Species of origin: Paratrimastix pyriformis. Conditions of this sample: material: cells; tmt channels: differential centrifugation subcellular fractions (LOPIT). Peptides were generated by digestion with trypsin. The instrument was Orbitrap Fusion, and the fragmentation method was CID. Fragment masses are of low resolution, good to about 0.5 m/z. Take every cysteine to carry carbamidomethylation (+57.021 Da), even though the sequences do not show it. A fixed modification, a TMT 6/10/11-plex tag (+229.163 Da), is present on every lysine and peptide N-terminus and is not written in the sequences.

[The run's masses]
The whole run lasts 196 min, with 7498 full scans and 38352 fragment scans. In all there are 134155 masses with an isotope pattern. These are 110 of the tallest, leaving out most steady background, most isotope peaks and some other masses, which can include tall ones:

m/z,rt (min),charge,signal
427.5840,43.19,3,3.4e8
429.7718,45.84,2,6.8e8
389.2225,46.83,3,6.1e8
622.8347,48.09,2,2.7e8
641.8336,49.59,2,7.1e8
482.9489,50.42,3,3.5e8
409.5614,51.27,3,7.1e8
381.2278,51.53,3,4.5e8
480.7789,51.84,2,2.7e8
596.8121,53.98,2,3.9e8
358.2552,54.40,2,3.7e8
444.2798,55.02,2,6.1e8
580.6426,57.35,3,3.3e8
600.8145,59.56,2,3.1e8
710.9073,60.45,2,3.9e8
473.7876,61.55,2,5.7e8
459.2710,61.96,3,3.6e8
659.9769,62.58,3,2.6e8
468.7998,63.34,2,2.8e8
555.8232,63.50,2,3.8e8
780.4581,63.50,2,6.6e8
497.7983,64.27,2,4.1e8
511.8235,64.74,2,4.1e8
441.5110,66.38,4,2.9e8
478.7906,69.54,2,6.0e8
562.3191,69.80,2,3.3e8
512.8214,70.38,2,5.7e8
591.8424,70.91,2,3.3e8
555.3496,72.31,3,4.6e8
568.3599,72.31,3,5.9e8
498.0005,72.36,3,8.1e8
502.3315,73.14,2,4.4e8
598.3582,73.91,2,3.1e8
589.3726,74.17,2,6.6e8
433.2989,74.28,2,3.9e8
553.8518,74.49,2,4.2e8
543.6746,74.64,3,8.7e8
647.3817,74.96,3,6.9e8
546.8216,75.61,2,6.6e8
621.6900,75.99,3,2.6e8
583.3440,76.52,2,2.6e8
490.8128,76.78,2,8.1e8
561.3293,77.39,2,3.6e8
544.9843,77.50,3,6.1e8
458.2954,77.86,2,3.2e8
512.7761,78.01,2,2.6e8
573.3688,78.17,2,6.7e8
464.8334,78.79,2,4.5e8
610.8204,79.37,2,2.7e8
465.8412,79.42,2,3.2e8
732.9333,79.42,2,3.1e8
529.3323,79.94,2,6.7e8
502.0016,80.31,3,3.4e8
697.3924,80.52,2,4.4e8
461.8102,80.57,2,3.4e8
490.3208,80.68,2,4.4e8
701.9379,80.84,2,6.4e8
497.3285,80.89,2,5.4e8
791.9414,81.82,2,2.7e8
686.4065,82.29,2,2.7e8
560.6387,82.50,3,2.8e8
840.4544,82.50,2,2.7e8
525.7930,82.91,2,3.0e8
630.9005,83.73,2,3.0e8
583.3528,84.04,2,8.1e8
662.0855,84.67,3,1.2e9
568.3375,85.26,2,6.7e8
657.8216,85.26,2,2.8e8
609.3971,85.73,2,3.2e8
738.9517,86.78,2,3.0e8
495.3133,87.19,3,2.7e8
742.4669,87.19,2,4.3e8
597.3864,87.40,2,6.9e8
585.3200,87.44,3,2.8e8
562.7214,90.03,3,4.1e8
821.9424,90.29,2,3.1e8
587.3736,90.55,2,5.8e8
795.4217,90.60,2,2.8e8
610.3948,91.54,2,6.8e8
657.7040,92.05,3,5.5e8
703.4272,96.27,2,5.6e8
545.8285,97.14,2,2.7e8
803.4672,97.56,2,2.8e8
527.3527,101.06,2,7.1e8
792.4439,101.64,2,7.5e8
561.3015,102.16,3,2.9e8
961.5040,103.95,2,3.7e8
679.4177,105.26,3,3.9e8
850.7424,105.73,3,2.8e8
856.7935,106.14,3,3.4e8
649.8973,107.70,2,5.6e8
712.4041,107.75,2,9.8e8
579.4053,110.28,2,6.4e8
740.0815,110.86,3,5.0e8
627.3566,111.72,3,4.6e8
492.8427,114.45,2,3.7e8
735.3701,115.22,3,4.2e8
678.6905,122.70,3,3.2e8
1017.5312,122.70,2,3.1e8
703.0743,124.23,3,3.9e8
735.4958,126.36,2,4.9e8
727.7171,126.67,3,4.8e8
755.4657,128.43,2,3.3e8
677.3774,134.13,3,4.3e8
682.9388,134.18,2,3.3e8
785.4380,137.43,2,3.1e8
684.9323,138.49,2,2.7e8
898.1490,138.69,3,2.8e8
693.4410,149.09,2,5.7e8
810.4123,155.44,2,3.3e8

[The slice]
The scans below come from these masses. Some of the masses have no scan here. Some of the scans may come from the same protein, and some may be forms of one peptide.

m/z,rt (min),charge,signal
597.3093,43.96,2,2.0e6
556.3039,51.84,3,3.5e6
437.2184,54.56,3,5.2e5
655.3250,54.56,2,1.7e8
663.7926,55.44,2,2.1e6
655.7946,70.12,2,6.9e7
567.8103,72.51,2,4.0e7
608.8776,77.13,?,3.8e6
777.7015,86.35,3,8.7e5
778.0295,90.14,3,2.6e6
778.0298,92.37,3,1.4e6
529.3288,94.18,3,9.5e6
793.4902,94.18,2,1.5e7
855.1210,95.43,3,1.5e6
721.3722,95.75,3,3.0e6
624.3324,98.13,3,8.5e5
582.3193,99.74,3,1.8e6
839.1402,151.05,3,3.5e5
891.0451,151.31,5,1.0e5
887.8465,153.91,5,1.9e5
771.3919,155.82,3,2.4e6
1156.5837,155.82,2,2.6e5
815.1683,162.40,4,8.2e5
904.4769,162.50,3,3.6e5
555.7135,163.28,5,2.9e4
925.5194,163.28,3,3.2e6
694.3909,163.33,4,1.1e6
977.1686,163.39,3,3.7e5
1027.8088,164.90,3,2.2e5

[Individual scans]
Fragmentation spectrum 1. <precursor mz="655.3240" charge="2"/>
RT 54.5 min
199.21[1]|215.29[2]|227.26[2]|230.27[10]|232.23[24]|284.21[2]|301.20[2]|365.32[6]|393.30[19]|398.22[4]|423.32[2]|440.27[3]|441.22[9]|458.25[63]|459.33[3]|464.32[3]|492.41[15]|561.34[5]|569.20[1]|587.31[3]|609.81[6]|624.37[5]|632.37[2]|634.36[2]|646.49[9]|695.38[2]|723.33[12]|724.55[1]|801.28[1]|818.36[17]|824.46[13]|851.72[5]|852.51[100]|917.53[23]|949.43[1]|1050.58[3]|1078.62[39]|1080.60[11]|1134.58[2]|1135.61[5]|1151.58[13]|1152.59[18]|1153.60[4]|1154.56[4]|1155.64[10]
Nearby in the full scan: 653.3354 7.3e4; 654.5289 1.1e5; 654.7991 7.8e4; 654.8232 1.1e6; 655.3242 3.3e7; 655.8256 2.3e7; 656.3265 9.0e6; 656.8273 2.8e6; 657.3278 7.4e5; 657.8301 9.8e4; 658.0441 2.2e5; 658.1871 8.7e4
Peptide call: YVCAEPEGR, high
Peak annotations: 232.23: y2, 365.32: a1, 393.30: b1, 440.27: y4-H2O, 441.22: y4-NH3, 458.25: y4, 464.32: a2, 492.41: b2, 587.31: y5, 624.37: a3, 634.36: b3-H2O, 646.49: p-H2O++, 695.38: a4, 723.33: b4, 818.36: y7, 824.46: a5, 852.51: b5, 917.53: y8, 1050.58: a7, 1078.62: b7, 1135.61: b8

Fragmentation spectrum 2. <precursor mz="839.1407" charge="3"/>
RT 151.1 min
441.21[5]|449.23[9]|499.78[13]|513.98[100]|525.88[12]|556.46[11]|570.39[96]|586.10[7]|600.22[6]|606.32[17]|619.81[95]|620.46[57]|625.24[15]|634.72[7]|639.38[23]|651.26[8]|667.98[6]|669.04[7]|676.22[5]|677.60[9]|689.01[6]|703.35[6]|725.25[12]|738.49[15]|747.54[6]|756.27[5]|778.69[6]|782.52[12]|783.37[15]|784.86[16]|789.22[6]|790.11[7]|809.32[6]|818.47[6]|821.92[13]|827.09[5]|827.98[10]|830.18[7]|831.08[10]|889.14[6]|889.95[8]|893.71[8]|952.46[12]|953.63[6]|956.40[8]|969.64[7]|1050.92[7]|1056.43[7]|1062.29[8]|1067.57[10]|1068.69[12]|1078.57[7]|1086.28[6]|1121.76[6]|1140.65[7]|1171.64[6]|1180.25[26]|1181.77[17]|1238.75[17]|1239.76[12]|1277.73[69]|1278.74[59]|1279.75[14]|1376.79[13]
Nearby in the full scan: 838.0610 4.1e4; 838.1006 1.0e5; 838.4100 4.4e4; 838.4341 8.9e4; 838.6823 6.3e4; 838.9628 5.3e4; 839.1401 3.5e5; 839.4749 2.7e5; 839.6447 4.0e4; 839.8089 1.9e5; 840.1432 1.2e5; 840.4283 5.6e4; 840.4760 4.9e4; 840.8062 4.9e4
Peptide call: YKFEIVPLDDVSFVMVR, high
Peak annotations: 449.23: b3++, 513.98: b4++, 570.39: b5++, 619.81: b6++, 639.38: y11++, 651.26: y5, 689.01: y12++, 725.25: b8++, 738.49: y6, 782.52: b9++, 831.08: b10-H2O++, 952.46: y8, 953.63: y8 M+1, 1056.43: b14++, 1062.29: y16++, 1067.57: y9, 1238.75: b6, 1239.76: b6 M+1, 1277.73: y11, 1278.74: y11 M+1, 1376.79: y12

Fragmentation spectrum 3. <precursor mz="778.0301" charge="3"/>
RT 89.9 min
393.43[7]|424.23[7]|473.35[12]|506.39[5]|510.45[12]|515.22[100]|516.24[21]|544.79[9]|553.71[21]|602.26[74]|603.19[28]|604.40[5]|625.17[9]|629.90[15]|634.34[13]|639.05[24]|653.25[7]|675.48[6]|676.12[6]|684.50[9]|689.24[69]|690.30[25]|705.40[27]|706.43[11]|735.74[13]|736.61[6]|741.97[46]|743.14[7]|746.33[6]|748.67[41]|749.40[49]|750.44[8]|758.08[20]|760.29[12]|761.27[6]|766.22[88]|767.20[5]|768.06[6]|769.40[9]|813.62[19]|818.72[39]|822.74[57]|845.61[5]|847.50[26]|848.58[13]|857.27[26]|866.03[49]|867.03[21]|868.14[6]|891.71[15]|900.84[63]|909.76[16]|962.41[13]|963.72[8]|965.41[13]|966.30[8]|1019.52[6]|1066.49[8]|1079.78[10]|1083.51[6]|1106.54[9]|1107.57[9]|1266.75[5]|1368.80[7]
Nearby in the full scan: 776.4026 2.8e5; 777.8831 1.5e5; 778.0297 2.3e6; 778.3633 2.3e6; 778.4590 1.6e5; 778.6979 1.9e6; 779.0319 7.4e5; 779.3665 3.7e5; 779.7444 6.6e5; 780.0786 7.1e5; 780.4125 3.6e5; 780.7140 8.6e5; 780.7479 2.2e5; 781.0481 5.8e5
Peptide call: YLQAAADGSCTFQ[Deamidated]SSPNER, high
Peak annotations: 424.23: b6++, 506.39: b2, 510.45: b8++, 515.22: y4, 516.24: y4 M+1, 544.79: b9-H2O++, 553.71: b9++, 602.26: y5, 603.19: y5 M+1, 634.34: b3, 675.48: b11-H2O++, 684.50: b11++, 689.24: y6, 690.30: y6 M+1, 705.40: b4, 706.43: b4 M+1, 758.08: b12++, 822.74: b13++, 847.50: b6, 848.58: b6 M+1, 866.03: b14++, 909.76: b15++, 962.41: b7, 965.41: y8, 966.30: y8 M+1, 1019.52: b8, 1066.49: y9, 1079.78: b18++, 1106.54: b9, 1266.75: b10

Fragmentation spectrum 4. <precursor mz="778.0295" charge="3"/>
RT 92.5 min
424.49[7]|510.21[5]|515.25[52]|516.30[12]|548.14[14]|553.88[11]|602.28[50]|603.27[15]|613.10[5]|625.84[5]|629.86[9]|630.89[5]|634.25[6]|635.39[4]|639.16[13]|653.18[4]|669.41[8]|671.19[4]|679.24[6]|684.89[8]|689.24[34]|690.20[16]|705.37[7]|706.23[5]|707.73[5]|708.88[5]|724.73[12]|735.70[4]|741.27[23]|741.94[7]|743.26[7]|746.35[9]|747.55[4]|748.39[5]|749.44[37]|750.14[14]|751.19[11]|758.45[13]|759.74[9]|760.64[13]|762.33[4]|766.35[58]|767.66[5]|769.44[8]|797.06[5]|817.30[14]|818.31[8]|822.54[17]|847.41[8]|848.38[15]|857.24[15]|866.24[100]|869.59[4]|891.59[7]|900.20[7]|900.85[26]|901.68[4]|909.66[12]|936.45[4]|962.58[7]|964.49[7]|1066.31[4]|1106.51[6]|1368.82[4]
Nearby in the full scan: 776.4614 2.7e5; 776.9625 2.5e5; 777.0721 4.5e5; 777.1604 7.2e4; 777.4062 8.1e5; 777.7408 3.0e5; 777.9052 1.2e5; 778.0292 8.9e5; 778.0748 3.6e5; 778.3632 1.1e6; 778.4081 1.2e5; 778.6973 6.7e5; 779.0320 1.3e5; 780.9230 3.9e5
Peptide call: no peptide assigned

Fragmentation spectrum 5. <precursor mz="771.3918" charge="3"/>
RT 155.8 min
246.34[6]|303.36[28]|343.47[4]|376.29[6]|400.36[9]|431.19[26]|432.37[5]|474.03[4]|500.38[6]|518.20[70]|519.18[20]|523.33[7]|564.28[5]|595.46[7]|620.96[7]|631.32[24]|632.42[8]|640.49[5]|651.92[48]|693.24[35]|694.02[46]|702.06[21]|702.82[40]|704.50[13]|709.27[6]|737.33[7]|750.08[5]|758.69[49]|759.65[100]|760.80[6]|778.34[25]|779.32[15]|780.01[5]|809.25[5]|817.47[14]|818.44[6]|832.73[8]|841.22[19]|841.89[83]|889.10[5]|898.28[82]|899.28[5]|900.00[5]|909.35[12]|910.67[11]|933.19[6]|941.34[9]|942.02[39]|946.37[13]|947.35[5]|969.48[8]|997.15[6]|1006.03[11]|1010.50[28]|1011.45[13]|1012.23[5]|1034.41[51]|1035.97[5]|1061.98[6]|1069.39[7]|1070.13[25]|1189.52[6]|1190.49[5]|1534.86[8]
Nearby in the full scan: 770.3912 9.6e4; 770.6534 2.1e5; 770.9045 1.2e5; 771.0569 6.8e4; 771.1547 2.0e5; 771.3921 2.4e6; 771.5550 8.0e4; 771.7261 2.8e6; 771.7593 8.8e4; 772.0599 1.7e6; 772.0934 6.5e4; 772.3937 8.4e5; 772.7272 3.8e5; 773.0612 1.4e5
Peptide call: MGGQTLEDQLTMFLSQGAR, high
Peak annotations: 431.19: y4, 432.37: y4 M+1, 518.20: y5, 519.18: y5 M+1, 595.46: b9++, 631.32: y6, 632.42: y6 M+1, 651.92: b10++, 693.24: b11-H2O++, 702.82: b11++, 704.50: b5, 758.69: b12-H2O++, 778.34: y7, 779.32: y7 M+1, 817.47: b6, 818.44: b6 M+1, 841.89: b13++, 889.10: b14-H2O++, 898.28: b14++, 909.35: y8, 910.67: y16-H2O++, 941.34: b15++, 946.37: b7, 947.35: b7 M+1, 1010.50: y9, 1011.45: y9 M+1, 1034.41: b17++, 1189.52: b9, 1190.49: b9 M+1, 1534.86: b12

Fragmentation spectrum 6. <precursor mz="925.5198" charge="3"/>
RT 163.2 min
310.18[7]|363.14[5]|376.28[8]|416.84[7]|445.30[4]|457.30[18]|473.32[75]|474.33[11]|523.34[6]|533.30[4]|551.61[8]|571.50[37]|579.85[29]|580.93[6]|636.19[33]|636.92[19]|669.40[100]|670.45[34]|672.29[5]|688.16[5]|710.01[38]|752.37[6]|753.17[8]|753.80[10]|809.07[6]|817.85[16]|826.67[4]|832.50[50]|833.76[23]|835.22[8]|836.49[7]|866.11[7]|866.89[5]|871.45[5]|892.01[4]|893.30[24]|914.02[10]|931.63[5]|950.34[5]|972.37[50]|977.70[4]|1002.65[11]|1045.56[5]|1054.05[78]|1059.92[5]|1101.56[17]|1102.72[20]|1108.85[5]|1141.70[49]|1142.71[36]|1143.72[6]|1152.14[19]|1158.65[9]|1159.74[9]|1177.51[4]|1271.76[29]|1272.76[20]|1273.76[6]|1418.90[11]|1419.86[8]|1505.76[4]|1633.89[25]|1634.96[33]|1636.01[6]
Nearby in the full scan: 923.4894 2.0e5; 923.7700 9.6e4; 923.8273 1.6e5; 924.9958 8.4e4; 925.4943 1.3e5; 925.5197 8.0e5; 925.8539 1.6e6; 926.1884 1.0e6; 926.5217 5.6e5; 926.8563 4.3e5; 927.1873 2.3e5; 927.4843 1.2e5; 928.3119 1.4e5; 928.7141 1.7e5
Peptide call: QVPGMEMVGIFSQPIVYPVPK, high
Peak annotations: 376.28: y1, 416.84: y5++, 457.30: b2, 473.32: y2, 474.33: y2 M+1, 571.50: y8++, 579.85: b9++, 636.19: b10++, 669.40: y4, 670.45: y4 M+1, 710.01: b11++, 752.37: y11++, 753.80: b12++, 817.85: b13++, 832.50: y5, 866.11: b14++, 871.45: b6, 931.63: y6, 972.37: b16++, 1002.65: b7, 1054.05: b17++, 1101.56: b8, 1141.70: y8, 1142.71: y8 M+1, 1158.65: b9, 1271.76: b10, 1272.76: b10 M+1, 1418.90: b11, 1419.86: b11 M+1, 1505.76: b12, 1633.89: b13

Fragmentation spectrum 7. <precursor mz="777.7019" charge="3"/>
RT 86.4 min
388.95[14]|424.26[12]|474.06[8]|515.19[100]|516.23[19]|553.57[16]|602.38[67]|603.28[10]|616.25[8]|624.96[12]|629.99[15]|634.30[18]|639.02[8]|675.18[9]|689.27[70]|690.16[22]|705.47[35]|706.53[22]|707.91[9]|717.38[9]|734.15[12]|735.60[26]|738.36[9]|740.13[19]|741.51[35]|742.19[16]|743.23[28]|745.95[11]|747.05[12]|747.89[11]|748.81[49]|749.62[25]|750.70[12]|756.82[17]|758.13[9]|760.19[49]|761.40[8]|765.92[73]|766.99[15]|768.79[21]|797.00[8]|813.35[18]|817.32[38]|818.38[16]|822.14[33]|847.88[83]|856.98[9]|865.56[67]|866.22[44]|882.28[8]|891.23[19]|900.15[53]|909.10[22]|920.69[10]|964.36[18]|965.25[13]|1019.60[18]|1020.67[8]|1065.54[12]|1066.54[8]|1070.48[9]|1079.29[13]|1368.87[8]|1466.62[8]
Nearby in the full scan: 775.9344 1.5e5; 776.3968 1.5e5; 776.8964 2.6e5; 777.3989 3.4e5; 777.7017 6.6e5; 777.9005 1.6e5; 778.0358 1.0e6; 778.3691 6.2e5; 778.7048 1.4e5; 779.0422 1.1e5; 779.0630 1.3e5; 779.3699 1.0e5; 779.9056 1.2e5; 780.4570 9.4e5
Compared with scan 3, the neutral mass is about 0.98 Da lighter. The peaks in common include that scan's b4, b8, b12++, b14++, b18++, y4, y5 and y6.
Peptide call: YLQAAADGSCTFQSSPNER, high
Peak annotations: 515.19: y4, 516.23: y4 M+1, 602.38: y5, 603.28: y5 M+1, 616.25: b3-H2O, 624.96: b10-H2O++, 634.30: b3, 689.27: y6, 690.16: y6 M+1, 705.47: b4, 743.23: y13++, 748.81: b12-H2O++, 758.13: b12++, 817.32: y7, 818.38: y7 M+1, 822.14: b13++, 865.56: b14++, 900.15: b15-H2O++, 909.10: b15++, 964.36: y8, 965.25: y8 M+1, 1019.60: b8, 1020.67: b8 M+1, 1065.54: y9, 1066.54: y9 M+1, 1079.29: b18++

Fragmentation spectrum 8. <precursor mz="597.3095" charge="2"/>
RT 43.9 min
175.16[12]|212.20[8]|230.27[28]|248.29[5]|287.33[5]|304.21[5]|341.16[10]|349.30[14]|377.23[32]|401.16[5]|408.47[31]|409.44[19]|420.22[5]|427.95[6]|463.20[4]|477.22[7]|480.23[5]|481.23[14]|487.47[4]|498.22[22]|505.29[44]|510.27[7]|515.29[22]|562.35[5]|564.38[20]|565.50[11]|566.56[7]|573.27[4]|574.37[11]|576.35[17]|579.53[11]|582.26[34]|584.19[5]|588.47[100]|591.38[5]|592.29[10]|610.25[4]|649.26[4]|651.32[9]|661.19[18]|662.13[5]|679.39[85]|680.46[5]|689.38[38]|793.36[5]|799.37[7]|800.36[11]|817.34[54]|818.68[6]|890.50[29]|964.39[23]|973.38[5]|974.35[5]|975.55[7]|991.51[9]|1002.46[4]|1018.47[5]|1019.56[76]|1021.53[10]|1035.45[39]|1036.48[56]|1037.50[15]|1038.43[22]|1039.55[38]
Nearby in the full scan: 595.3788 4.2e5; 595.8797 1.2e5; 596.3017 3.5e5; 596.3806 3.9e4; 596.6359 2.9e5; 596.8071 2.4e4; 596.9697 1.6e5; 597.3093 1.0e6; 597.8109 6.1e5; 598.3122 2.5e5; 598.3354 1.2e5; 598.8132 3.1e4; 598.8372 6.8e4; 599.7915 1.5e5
Against scan 7, this peptide measures about 1137.48 Da lighter. The peaks in common include scan 7's y4, y6 and y7.
Peptide call: FQSSPNER, high
Peak annotations: 175.16: y1, 304.21: y2, 349.30: a1, 377.23: b1, 401.16: y3-NH3, 498.22: y4-NH3, 505.29: b2, 515.29: y4, 564.38: a3, 574.37: b3-H2O, 588.47: p-H2O++, 592.29: b3, 679.39: b4, 680.46: b4 M+1, 689.38: y6, 799.37: y7-H2O, 800.36: y7-NH3, 817.34: y7, 890.50: b6, 991.51: a7, 1002.46: b7-NH3, 1019.56: b7

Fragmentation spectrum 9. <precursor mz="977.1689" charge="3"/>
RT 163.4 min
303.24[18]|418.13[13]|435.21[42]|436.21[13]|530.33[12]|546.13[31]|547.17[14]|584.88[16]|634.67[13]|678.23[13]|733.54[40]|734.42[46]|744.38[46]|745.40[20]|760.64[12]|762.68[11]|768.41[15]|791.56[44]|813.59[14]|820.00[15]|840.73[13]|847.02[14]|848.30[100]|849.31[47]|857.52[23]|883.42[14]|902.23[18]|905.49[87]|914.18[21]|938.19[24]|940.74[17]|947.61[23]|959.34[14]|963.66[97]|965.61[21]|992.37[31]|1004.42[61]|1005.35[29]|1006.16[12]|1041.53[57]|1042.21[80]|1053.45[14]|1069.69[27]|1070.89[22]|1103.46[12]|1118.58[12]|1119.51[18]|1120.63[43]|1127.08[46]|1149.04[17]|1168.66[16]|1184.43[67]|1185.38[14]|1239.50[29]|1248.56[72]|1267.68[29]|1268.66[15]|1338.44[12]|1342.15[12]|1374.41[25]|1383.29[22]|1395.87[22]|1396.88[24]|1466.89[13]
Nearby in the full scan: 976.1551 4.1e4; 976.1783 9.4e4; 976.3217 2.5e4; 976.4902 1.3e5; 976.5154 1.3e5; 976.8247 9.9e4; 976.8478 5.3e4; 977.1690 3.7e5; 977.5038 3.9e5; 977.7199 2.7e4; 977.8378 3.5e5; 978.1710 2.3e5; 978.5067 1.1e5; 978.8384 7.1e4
Peptide call: DGQLTPVEVVQACSLVGVGIDQPTAM[Oxidation], high
Peak annotations: 435.21: y4, 436.21: y4 M+1, 530.33: b3, 678.23: y6, 744.38: b5, 745.40: b5 M+1, 848.30: y8, 849.31: y8 M+1, 857.52: b14++, 914.18: b15++, 963.66: b16++, 992.37: b17++, 1004.42: y10, 1005.35: y10 M+1, 1041.53: b18++, 1069.69: b8, 1070.89: b8 M+1, 1103.46: y11, 1127.08: b20++, 1168.66: b9, 1184.43: b21++, 1248.56: b22++, 1267.68: b10, 1268.66: b10 M+1, 1395.87: b11, 1396.88: b11 M+1, 1466.89: b12

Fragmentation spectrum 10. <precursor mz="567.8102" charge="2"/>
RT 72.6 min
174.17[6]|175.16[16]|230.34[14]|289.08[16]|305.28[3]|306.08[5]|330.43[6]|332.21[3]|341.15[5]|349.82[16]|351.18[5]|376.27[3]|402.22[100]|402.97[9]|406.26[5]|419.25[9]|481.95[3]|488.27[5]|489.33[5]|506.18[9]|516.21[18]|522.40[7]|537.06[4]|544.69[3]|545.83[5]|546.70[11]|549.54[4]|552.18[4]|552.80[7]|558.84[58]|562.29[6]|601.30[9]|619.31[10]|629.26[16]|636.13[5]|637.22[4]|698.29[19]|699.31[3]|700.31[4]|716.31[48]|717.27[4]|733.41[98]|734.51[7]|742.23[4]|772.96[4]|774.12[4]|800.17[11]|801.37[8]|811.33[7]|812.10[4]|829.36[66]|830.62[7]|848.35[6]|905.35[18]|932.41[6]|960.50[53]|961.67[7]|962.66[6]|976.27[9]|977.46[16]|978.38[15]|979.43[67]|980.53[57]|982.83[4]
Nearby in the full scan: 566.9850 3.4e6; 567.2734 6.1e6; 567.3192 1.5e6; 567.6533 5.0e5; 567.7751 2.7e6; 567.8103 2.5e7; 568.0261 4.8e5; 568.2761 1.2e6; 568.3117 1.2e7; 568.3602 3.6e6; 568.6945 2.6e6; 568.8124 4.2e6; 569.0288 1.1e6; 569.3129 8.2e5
Peptide call: GDNISLMR, high
Peak annotations: 175.16: y1, 289.08: y2-NH3, 306.08: y2, 402.22: b2, 419.25: y3, 506.18: y4, 516.21: b3, 558.84: p-H2O++, 601.30: y5-H2O or a4, 619.31: y5, 629.26: b4, 698.29: b5-H2O, 716.31: b5, 717.27: b5 M+1, 733.41: y6, 734.51: y6 M+1, 811.33: b6-H2O, 829.36: b6, 848.35: y7, 960.50: b7, 961.67: b7 M+1

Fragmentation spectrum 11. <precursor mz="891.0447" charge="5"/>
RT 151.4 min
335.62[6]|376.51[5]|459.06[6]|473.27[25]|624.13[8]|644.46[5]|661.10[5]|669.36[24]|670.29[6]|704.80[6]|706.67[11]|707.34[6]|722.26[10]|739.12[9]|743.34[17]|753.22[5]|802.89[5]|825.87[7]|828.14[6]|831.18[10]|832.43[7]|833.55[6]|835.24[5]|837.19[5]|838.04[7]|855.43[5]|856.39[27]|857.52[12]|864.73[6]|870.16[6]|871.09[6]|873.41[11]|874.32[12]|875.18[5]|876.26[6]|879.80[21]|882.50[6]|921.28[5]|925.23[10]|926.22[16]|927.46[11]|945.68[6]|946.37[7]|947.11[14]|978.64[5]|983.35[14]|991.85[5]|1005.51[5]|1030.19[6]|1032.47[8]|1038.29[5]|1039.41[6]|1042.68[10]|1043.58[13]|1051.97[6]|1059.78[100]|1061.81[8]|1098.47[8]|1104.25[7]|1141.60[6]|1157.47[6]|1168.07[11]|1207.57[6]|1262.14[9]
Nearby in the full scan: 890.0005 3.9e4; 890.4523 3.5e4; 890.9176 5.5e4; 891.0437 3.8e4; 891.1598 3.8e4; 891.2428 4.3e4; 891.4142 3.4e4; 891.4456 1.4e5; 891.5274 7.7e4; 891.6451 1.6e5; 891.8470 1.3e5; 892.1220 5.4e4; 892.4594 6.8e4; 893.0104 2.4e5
Peptide call: DAAGGWETFEM[Oxidation]ANHQQVPGMEM[Oxidation]VGIFSQPIVYPVPK, very low / DAAGGWETFEM[Oxidation]ANHQQVPGM[Oxidation]EMVGIFSQPIVYPVPK, very low / DAAGGWETFEMANHQQVPGM[Oxidation]EM[Oxidation]VGIFSQPIVYPVPK, very low
The fragments leave the site open.
Peak annotations for the first candidate: 473.27: y2, 669.36: y4, 670.29: y4 M+1, 832.43: y5, 1059.78: b17++, 1141.60: y8, 1168.07: y19++

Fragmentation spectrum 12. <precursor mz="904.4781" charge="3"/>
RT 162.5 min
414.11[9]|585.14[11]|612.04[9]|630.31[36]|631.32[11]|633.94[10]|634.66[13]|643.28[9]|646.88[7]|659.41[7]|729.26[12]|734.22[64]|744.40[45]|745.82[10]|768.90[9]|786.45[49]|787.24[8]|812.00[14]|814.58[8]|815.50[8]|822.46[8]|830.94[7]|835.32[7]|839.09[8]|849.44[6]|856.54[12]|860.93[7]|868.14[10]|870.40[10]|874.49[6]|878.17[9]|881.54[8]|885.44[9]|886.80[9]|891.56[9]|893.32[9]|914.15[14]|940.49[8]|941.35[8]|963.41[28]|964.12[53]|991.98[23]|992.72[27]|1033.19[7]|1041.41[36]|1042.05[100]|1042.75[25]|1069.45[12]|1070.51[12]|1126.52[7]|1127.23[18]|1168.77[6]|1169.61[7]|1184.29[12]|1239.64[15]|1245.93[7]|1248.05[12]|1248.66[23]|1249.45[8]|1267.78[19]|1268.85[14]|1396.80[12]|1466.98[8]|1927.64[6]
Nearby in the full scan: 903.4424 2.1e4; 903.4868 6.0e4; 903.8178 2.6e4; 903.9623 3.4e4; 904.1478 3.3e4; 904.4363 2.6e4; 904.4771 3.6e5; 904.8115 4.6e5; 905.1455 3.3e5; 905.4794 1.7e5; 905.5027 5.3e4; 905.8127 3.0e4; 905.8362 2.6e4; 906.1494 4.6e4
Against scan 9, the neutral mass is about 218.07 Da lighter. The peaks in common include scan 9's b8, b9, b10, b12, b15++, b16++, b17++ and b21++. Moved by the same mass: scan 9's y8 to 630.31 (y6 here), y10 to 786.45 (y8 here), y11 to 885.44 (y9 here).
Peptide call: DGQLTPVEVVQACSLVGVGIDQPT, fairly high
Peak annotations: 630.31: y6, 631.32: y6 M+1, 643.28: b4, 729.26: y7, 734.22: b12++, 744.40: b5, 786.45: y8, 885.44: y9, 914.15: b15++, 940.49: b7, 963.41: b16++, 991.98: b17++, 1042.05: b18++, 1069.45: b8, 1070.51: b19++, 1126.52: b20++, 1168.77: b9, 1184.29: b21++, 1248.05: b22++, 1267.78: b10, 1268.85: b10 M+1, 1466.98: b12

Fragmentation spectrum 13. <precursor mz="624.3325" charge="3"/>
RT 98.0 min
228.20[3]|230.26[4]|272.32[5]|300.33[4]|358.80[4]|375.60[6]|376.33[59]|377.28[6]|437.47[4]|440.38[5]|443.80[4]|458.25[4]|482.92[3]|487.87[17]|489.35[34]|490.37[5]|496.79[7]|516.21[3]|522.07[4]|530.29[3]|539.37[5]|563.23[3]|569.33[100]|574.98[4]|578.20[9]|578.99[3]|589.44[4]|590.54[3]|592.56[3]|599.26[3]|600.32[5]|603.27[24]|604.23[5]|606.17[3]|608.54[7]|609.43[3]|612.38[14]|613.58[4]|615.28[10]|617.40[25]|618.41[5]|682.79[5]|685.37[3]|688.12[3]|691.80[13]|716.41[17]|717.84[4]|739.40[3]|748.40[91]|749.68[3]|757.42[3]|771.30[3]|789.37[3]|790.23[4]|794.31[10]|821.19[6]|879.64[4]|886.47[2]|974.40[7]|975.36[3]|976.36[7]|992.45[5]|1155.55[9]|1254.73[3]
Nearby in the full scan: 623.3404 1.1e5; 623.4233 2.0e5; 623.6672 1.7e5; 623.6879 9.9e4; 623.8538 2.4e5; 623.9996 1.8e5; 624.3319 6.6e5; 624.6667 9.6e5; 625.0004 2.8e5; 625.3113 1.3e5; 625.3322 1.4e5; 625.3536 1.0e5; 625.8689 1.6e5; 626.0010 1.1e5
Peptide call: M[Oxidation]MN[Deamidated]GNPTYVQLK, low / MM[Oxidation]N[Deamidated]GNPTYVQLK, very low / M[Oxidation]MNGN[Deamidated]PTYVQLK, very low
The fragments leave the site open.
Peak annotations for the first candidate: 376.33: y1, 487.87: b7-H2O++, 489.35: y2, 490.37: y2 M+1, 496.79: b7++, 539.37: y7++, 569.33: b8-H2O++, 578.20: b8++, 617.40: y3, 618.41: y3 M+1, 691.80: b10++, 716.41: y4, 794.31: b5, 879.64: y5, 974.40: b7-H2O, 975.36: b7-H2O M+1, 992.45: b7, 1155.55: b8

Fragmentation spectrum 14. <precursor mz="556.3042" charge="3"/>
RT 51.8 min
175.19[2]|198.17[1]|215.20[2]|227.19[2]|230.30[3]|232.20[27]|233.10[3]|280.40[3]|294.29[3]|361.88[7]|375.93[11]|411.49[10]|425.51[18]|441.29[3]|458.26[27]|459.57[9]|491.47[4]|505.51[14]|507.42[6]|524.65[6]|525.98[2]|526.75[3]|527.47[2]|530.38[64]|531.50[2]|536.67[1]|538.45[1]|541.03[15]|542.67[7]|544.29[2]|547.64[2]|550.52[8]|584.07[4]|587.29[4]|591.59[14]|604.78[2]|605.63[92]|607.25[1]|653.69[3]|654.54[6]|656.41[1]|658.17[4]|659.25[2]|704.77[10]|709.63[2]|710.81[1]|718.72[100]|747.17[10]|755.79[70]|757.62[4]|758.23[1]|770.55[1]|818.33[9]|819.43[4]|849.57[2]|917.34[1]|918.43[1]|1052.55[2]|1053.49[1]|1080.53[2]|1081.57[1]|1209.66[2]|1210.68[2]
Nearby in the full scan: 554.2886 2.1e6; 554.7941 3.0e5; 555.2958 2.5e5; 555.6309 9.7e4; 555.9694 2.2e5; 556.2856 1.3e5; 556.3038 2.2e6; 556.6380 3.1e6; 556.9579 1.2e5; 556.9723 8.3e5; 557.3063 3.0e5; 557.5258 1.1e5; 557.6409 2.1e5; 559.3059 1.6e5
Compared with scan 1, this peptide measures about 357.26 Da heavier. Recurring here: scan 1's y2, y4, y5 and y7. Moved by the same mass: that scan's b2 to 849.57 (b3 here), b5 to 1209.66 (b6 here).
Peptide call: KYVCAEPEGR, high
Peak annotations: 215.20: y2-NH3, 232.20: y2, 375.93: b2++, 425.51: b3++, 441.29: y4-NH3, 458.26: y4, 459.57: y8++, 505.51: b4++, 541.03: b5++ or y9++, 550.52: p-H2O+++, 587.29: y5, 605.63: b6++, 658.17: y6, 659.25: y6 M+1, 718.72: b8++, 747.17: b9++, 818.33: y7, 819.43: y7 M+1, 849.57: b3, 1080.53: y9, 1081.57: y9 M+1, 1209.66: b6, 1210.68: b6 M+1

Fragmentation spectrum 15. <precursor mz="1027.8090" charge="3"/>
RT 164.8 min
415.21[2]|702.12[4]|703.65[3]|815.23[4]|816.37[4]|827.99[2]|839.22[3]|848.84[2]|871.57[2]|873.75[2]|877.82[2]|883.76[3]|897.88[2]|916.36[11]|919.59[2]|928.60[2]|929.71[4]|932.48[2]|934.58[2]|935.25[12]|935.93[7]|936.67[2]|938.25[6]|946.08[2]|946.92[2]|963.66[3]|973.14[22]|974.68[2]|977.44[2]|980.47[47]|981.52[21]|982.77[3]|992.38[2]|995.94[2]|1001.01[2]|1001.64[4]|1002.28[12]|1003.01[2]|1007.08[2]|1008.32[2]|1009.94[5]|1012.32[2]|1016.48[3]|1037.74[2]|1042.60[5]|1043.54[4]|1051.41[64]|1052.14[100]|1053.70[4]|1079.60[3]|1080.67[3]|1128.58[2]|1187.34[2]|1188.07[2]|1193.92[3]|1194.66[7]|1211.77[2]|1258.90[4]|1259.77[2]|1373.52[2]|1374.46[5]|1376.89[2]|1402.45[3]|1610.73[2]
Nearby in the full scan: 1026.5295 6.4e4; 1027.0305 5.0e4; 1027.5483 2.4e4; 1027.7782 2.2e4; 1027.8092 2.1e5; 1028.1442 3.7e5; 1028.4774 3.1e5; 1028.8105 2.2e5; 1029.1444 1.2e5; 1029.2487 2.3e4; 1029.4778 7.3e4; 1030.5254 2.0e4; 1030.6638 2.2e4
Peptide call: DAAGGWETFEMANHQQVPGMEMVGIF, fairly high
Peak annotations: 916.36: b7, 938.25: b15++, 980.47: y9, 981.52: y9 M+1, 1002.28: b16++, 1042.60: b17-H2O++, 1051.41: b17++, 1079.60: y10, 1080.67: y10 M+1, 1258.90: b21++, 1402.45: b24++

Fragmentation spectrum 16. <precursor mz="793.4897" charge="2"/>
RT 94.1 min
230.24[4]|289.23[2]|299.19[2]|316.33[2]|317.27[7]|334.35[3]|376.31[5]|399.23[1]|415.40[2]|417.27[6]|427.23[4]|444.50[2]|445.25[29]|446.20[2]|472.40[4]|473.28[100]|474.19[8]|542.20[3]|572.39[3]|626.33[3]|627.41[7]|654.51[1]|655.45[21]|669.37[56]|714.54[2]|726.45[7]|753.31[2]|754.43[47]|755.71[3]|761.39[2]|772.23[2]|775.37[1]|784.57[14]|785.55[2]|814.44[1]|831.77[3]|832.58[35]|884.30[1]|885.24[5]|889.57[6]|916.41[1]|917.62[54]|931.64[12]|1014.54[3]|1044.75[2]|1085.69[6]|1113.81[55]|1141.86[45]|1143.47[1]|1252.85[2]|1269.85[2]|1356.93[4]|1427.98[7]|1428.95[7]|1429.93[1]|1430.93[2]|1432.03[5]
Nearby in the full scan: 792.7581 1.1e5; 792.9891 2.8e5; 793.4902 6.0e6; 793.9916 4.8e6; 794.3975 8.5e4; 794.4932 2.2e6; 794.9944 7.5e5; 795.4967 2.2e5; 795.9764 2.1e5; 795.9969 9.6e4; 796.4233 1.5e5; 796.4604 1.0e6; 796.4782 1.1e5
Against scan 6, this peptide measures about 1188.57 Da lighter. The peaks in common include scan 6's y1, y2, y4, y5, y6 and y8. Shifted by that mass: scan 6's b12 to 317.27 (b1 here), b13 to 445.25 (b2 here).
Peptide call: SQPIVYPVPK, high
Peak annotations: 317.27: b1, 376.31: y1, 417.27: a2, 427.23: b2-H2O, 445.25: b2, 446.20: b2 M+1, 473.28: y2, 474.19: y2 M+1, 542.20: b3, 572.39: y3, 627.41: a4, 655.45: b4, 669.37: y4, 726.45: a5, 754.43: b5, 784.57: p-H2O++, 832.58: y5, 889.57: a6, 917.62: b6, 931.64: y6, 1014.54: b7, 1044.75: y7, 1085.69: a8, 1113.81: b8, 1141.86: y8, 1269.85: y9

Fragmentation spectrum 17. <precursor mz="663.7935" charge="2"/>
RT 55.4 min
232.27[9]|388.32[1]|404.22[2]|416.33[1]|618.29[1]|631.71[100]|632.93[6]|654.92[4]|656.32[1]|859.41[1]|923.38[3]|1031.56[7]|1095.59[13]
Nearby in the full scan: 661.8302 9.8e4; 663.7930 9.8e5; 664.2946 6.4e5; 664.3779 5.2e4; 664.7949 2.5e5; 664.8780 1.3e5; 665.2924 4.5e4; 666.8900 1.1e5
Peptide call: WM[Oxidation]CAEGDGR, fairly high
Peak annotations: 232.27: y2, 388.32: a1, 404.22: y4, 416.33: b1, 654.92: p-H2O++, 923.38: b5, 1095.59: b7

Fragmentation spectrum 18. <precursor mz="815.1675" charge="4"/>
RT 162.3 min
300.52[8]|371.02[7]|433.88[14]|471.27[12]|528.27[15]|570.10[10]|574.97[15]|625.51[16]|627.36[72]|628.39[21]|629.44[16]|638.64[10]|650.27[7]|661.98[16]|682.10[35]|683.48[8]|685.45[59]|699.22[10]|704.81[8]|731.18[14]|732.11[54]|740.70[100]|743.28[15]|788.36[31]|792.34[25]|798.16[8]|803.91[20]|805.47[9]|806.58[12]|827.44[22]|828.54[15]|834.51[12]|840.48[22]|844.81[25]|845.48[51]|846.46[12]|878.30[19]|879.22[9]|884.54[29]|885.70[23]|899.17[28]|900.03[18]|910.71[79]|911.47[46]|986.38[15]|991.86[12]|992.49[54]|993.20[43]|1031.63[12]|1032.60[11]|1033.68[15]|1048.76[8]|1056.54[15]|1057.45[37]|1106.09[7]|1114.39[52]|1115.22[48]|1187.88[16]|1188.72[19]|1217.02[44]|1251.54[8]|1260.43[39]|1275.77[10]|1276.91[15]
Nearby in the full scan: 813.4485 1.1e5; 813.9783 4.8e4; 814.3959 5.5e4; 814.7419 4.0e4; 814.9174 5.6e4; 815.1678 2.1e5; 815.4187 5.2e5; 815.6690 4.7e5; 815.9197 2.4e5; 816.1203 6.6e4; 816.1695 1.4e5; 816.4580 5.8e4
Peptide call: IQGVLSGFDEYMNLVLTHAQEIHEER, high
Peak annotations: 371.02: b5++, 471.27: b2, 528.27: b3, 570.10: y4, 574.97: y9++, 625.51: y10++, 627.36: b4, 628.39: b4 M+1, 661.98: y16+++, 682.10: y11++, 683.48: y5, 704.81: y17+++, 740.70: b5, 743.28: y18+++, 788.36: y13++, 792.34: y19+++, 827.44: b6, 828.54: b6 M+1, 844.81: y14++, 884.54: b7, 899.17: b14++, 910.71: y15++, 992.49: y16++, 1031.63: b8, 1056.54: y17++, 1114.39: y18++, 1187.88: y19++, 1275.77: b10

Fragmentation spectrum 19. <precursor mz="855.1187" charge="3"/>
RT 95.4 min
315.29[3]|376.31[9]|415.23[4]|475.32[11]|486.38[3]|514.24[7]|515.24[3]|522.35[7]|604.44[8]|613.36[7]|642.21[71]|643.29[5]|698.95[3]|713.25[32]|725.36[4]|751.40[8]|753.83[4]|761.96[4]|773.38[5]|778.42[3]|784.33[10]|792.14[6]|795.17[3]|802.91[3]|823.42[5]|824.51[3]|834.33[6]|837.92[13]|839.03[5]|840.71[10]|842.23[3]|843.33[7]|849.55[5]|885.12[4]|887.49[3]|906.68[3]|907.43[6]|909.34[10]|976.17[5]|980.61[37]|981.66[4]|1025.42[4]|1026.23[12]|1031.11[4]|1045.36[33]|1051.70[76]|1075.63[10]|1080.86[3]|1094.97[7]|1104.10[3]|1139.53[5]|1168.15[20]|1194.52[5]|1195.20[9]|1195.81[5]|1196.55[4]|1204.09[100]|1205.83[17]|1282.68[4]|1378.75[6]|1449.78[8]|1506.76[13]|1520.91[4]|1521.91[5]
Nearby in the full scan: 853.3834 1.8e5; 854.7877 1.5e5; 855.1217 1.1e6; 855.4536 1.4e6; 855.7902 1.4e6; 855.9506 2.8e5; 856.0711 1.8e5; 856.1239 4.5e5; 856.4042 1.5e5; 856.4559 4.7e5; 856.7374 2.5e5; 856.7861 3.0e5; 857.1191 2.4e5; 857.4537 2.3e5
Peptide call: GQVVCNRPAAGGWETFEVK, high
Peak annotations: 376.31: y1, 415.23: b2, 475.32: y2, 486.38: a3, 514.24: b3, 515.24: b3 M+1, 522.35: b7++, 604.44: y3, 613.36: b4, 642.21: b10++, 698.95: b12++, 751.40: y4, 773.38: b5, 887.49: b6, 976.17: y15++, 980.61: b16++, 1045.36: b17++, 1282.68: b10, 1378.75: b12-H2O, 1520.91: y12

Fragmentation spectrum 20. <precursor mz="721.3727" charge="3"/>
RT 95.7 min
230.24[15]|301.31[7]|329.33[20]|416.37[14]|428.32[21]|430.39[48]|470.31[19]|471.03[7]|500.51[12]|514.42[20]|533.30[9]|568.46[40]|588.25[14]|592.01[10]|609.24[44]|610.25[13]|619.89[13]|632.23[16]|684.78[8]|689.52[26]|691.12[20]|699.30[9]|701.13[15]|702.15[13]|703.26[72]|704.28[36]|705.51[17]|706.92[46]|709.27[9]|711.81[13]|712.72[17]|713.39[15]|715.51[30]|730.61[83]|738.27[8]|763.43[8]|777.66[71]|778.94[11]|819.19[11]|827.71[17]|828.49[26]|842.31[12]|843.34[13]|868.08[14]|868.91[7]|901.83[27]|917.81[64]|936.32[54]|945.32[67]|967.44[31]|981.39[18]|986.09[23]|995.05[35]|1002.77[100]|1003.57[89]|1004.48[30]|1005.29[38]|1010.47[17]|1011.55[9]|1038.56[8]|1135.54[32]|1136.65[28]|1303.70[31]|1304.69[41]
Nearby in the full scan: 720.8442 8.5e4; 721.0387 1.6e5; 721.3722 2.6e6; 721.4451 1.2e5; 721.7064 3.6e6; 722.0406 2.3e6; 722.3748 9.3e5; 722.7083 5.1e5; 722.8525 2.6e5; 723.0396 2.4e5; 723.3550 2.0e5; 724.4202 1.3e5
Peptide call: VVCDRPAPGGWETFSVR, high
Peak annotations: 301.31: a1, 329.33: b1, 428.32: b2, 430.39: b5++, 514.42: b7++, 568.46: y10++, 588.25: b3, 609.24: y5, 610.25: y5 M+1, 619.89: b10++, 703.26: b4, 704.28: b4 M+1, 712.72: b11++, 715.51: p-H2O+++, 730.61: y13++, 738.27: y6, 777.66: b12++, 778.94: y14-H2O++, 827.71: b13++, 842.31: b5-NH3, 868.08: y15++, 901.83: b14++, 917.81: y16++, 945.32: b15++, 981.39: y8, 1010.47: b7-NH3, 1011.55: b7-NH3 M+1, 1038.56: y9, 1135.54: y10, 1136.65: y10 M+1, 1303.70: y12

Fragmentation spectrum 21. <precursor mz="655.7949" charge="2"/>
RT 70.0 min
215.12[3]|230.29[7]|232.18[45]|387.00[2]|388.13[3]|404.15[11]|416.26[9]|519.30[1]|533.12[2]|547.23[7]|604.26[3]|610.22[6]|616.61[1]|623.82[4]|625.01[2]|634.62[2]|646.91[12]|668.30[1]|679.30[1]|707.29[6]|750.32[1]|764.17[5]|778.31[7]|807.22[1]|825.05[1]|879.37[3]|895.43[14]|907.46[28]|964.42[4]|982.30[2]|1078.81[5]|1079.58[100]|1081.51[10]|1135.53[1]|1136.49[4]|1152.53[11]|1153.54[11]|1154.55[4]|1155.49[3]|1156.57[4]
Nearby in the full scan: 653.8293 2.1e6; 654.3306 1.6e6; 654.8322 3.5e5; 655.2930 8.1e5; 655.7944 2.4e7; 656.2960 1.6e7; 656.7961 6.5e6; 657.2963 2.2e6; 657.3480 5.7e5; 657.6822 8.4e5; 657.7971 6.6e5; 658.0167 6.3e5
Relative to scan 17, the neutral mass is about 16.00 Da lighter. Shared peaks include scan 17's b1, y2 and y4. Shifted by that mass: scan 17's b5 to 907.46, b7 to 1079.58.
Peptide call: WMCAEGDGR, high
Peak annotations: 215.12: y2-NH3, 232.18: y2, 388.13: a1, 404.15: y4, 416.26: b1, 519.30: a2, 547.23: b2, 604.26: y6, 646.91: p-H2O++, 679.30: a3, 707.29: b3, 764.17: y7, 778.31: b4, 879.37: a5, 895.43: y8, 907.46: b5, 964.42: b6, 1079.58: b7, 1136.49: b8

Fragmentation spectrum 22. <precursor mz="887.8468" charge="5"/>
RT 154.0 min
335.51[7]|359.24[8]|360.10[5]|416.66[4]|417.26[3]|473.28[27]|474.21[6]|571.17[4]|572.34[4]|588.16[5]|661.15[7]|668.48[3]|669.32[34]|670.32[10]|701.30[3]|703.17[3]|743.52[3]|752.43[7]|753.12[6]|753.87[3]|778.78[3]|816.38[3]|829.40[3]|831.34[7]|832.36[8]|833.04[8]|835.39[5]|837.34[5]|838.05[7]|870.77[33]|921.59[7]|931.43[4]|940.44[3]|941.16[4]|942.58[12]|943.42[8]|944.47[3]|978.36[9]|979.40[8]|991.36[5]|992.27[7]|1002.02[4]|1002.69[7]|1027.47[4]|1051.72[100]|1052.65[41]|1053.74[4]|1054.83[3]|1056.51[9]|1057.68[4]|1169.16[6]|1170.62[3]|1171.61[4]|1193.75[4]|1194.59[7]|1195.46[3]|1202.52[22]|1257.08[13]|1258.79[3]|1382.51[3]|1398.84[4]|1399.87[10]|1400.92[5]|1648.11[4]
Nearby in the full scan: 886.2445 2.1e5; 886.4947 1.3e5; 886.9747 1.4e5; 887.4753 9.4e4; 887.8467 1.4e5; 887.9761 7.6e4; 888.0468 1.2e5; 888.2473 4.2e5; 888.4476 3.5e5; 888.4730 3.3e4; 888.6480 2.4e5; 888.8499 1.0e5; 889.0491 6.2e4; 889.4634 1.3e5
Relative to scan 6, this peptide measures about 1660.66 Da heavier. The peaks in common include that scan's y2, y4, y5, y5++, y6 and y11++.
Peptide call: DAAGGWETFEMANHQQVPGMEM[Oxidation]VGIFSQPIVYPVPK, low / DAAGGWETFEMANHQQVPGM[Oxidation]EMVGIFSQPIVYPVPK, very low
The fragments leave the site open.
Peak annotations for the first candidate: 359.24: y1-NH3, 416.66: y5++, 473.28: y2, 474.21: y2 M+1, 669.32: y4, 670.32: y4 M+1, 752.43: y11++, 832.36: y5, 837.34: y13++, 931.43: y6, 1002.02: b16++, 1051.72: b17++

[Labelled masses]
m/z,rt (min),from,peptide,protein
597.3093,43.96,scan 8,FQSSPNER,Fascin-like domain-containing protein (A0ABQ8UF56)
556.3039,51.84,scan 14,KYVCAEPEGR,Fascin-like domain-containing protein (A0ABQ8UF56)
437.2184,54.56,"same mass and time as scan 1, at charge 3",YVCAEPEGR,Fascin-like domain-containing protein (A0ABQ8UF56)
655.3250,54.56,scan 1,YVCAEPEGR,Fascin-like domain-containing protein (A0ABQ8UF56)
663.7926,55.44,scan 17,WM[Oxidation]CAEGDGR,Fascin-like domain-containing protein (A0ABQ8UF56)
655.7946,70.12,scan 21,WMCAEGDGR,Fascin-like domain-containing protein (A0ABQ8UF56)
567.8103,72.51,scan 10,GDNISLMR,Small nuclear ribonucleoprotein E (A0ABQ8US44)
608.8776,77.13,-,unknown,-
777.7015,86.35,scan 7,YLQAAADGSCTFQSSPNER,Fascin-like domain-containing protein (A0ABQ8UF56)
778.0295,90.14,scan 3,YLQAAADGSCTFQ[Deamidated]SSPNER,Fascin-like domain-containing protein (A0ABQ8UF56)
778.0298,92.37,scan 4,unknown,-
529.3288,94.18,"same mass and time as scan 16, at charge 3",SQPIVYPVPK,Fascin-like domain-containing protein (A0ABQ8UF56)
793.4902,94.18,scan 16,SQPIVYPVPK,Fascin-like domain-containing protein (A0ABQ8UF56)
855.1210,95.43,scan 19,GQVVCNRPAAGGWETFEVK,Fascin-like domain-containing protein (A0ABQ8UF56)
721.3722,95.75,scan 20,VVCDRPAPGGWETFSVR,Fascin-like domain-containing protein (A0ABQ8UF56)
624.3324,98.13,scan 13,M[Oxidation]MN[Deamidated]GNPTYVQLK (site uncertain),Fascin-like domain-containing protein (A0ABQ8UF56)
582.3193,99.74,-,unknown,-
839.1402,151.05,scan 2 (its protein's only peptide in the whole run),YKFEIVPLDDVSFVMVR,N-acetylglucosamine-1-phosphotransferase subunits alpha/beta (A0ABQ8UGE0) (rests on one peptide)
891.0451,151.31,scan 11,DAAGGWETFEM[Oxidation]ANHQQVPGMEM[Oxidation]VGIFSQPIVYPVPK (only a guess),"Fascin-like domain-containing protein (A0ABQ8UF56), if the peptide is right"
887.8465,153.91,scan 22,DAAGGWETFEMANHQQVPGMEM[Oxidation]VGIFSQPIVYPVPK (site uncertain),Fascin-like domain-containing protein (A0ABQ8UF56)
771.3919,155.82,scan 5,MGGQTLEDQLTMFLSQGAR,Fascin-like domain-containing protein (A0ABQ8UF56)
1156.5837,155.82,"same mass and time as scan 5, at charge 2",MGGQTLEDQLTMFLSQGAR,Fascin-like domain-containing protein (A0ABQ8UF56)
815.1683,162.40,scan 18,IQGVLSGFDEYMNLVLTHAQEIHEER,Small nuclear ribonucleoprotein E (A0ABQ8US44)
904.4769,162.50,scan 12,DGQLTPVEVVQACSLVGVGIDQPT,Fascin-like domain-containing protein (A0ABQ8UF56)
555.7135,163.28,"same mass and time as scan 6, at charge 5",QVPGMEMVGIFSQPIVYPVPK,Fascin-like domain-containing protein (A0ABQ8UF56)
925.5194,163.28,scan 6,QVPGMEMVGIFSQPIVYPVPK,Fascin-like domain-containing protein (A0ABQ8UF56)
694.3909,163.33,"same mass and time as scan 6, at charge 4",QVPGMEMVGIFSQPIVYPVPK,Fascin-like domain-containing protein (A0ABQ8UF56)
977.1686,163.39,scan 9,DGQLTPVEVVQACSLVGVGIDQPTAM[Oxidation],Fascin-like domain-containing protein (A0ABQ8UF56)
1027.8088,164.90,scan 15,DAAGGWETFEMANHQQVPGMEMVGIF,Fascin-like domain-containing protein (A0ABQ8UF56)

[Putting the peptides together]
- Scans 1, 3, 5, 6, 7, 8, 9, 12, 13, 14, 15, 16, 17, 19, 20, 21 and 22: 15 peptides of Fascin-like domain-containing protein (PAPYR_8497, A0ABQ8UF56). These scans cover residues 7-51, 78-89, 282-300, 321-330, 336-371, 382-407 and 474-492 of its 493 residues. Scan 11 may belong here too.
- Scans 10 and 18: 2 peptides of Small nuclear ribonucleoprotein E (PAPYR_3546, A0ABQ8US44). These scans cover residues 30-55 and 66-73 of its 83 residues.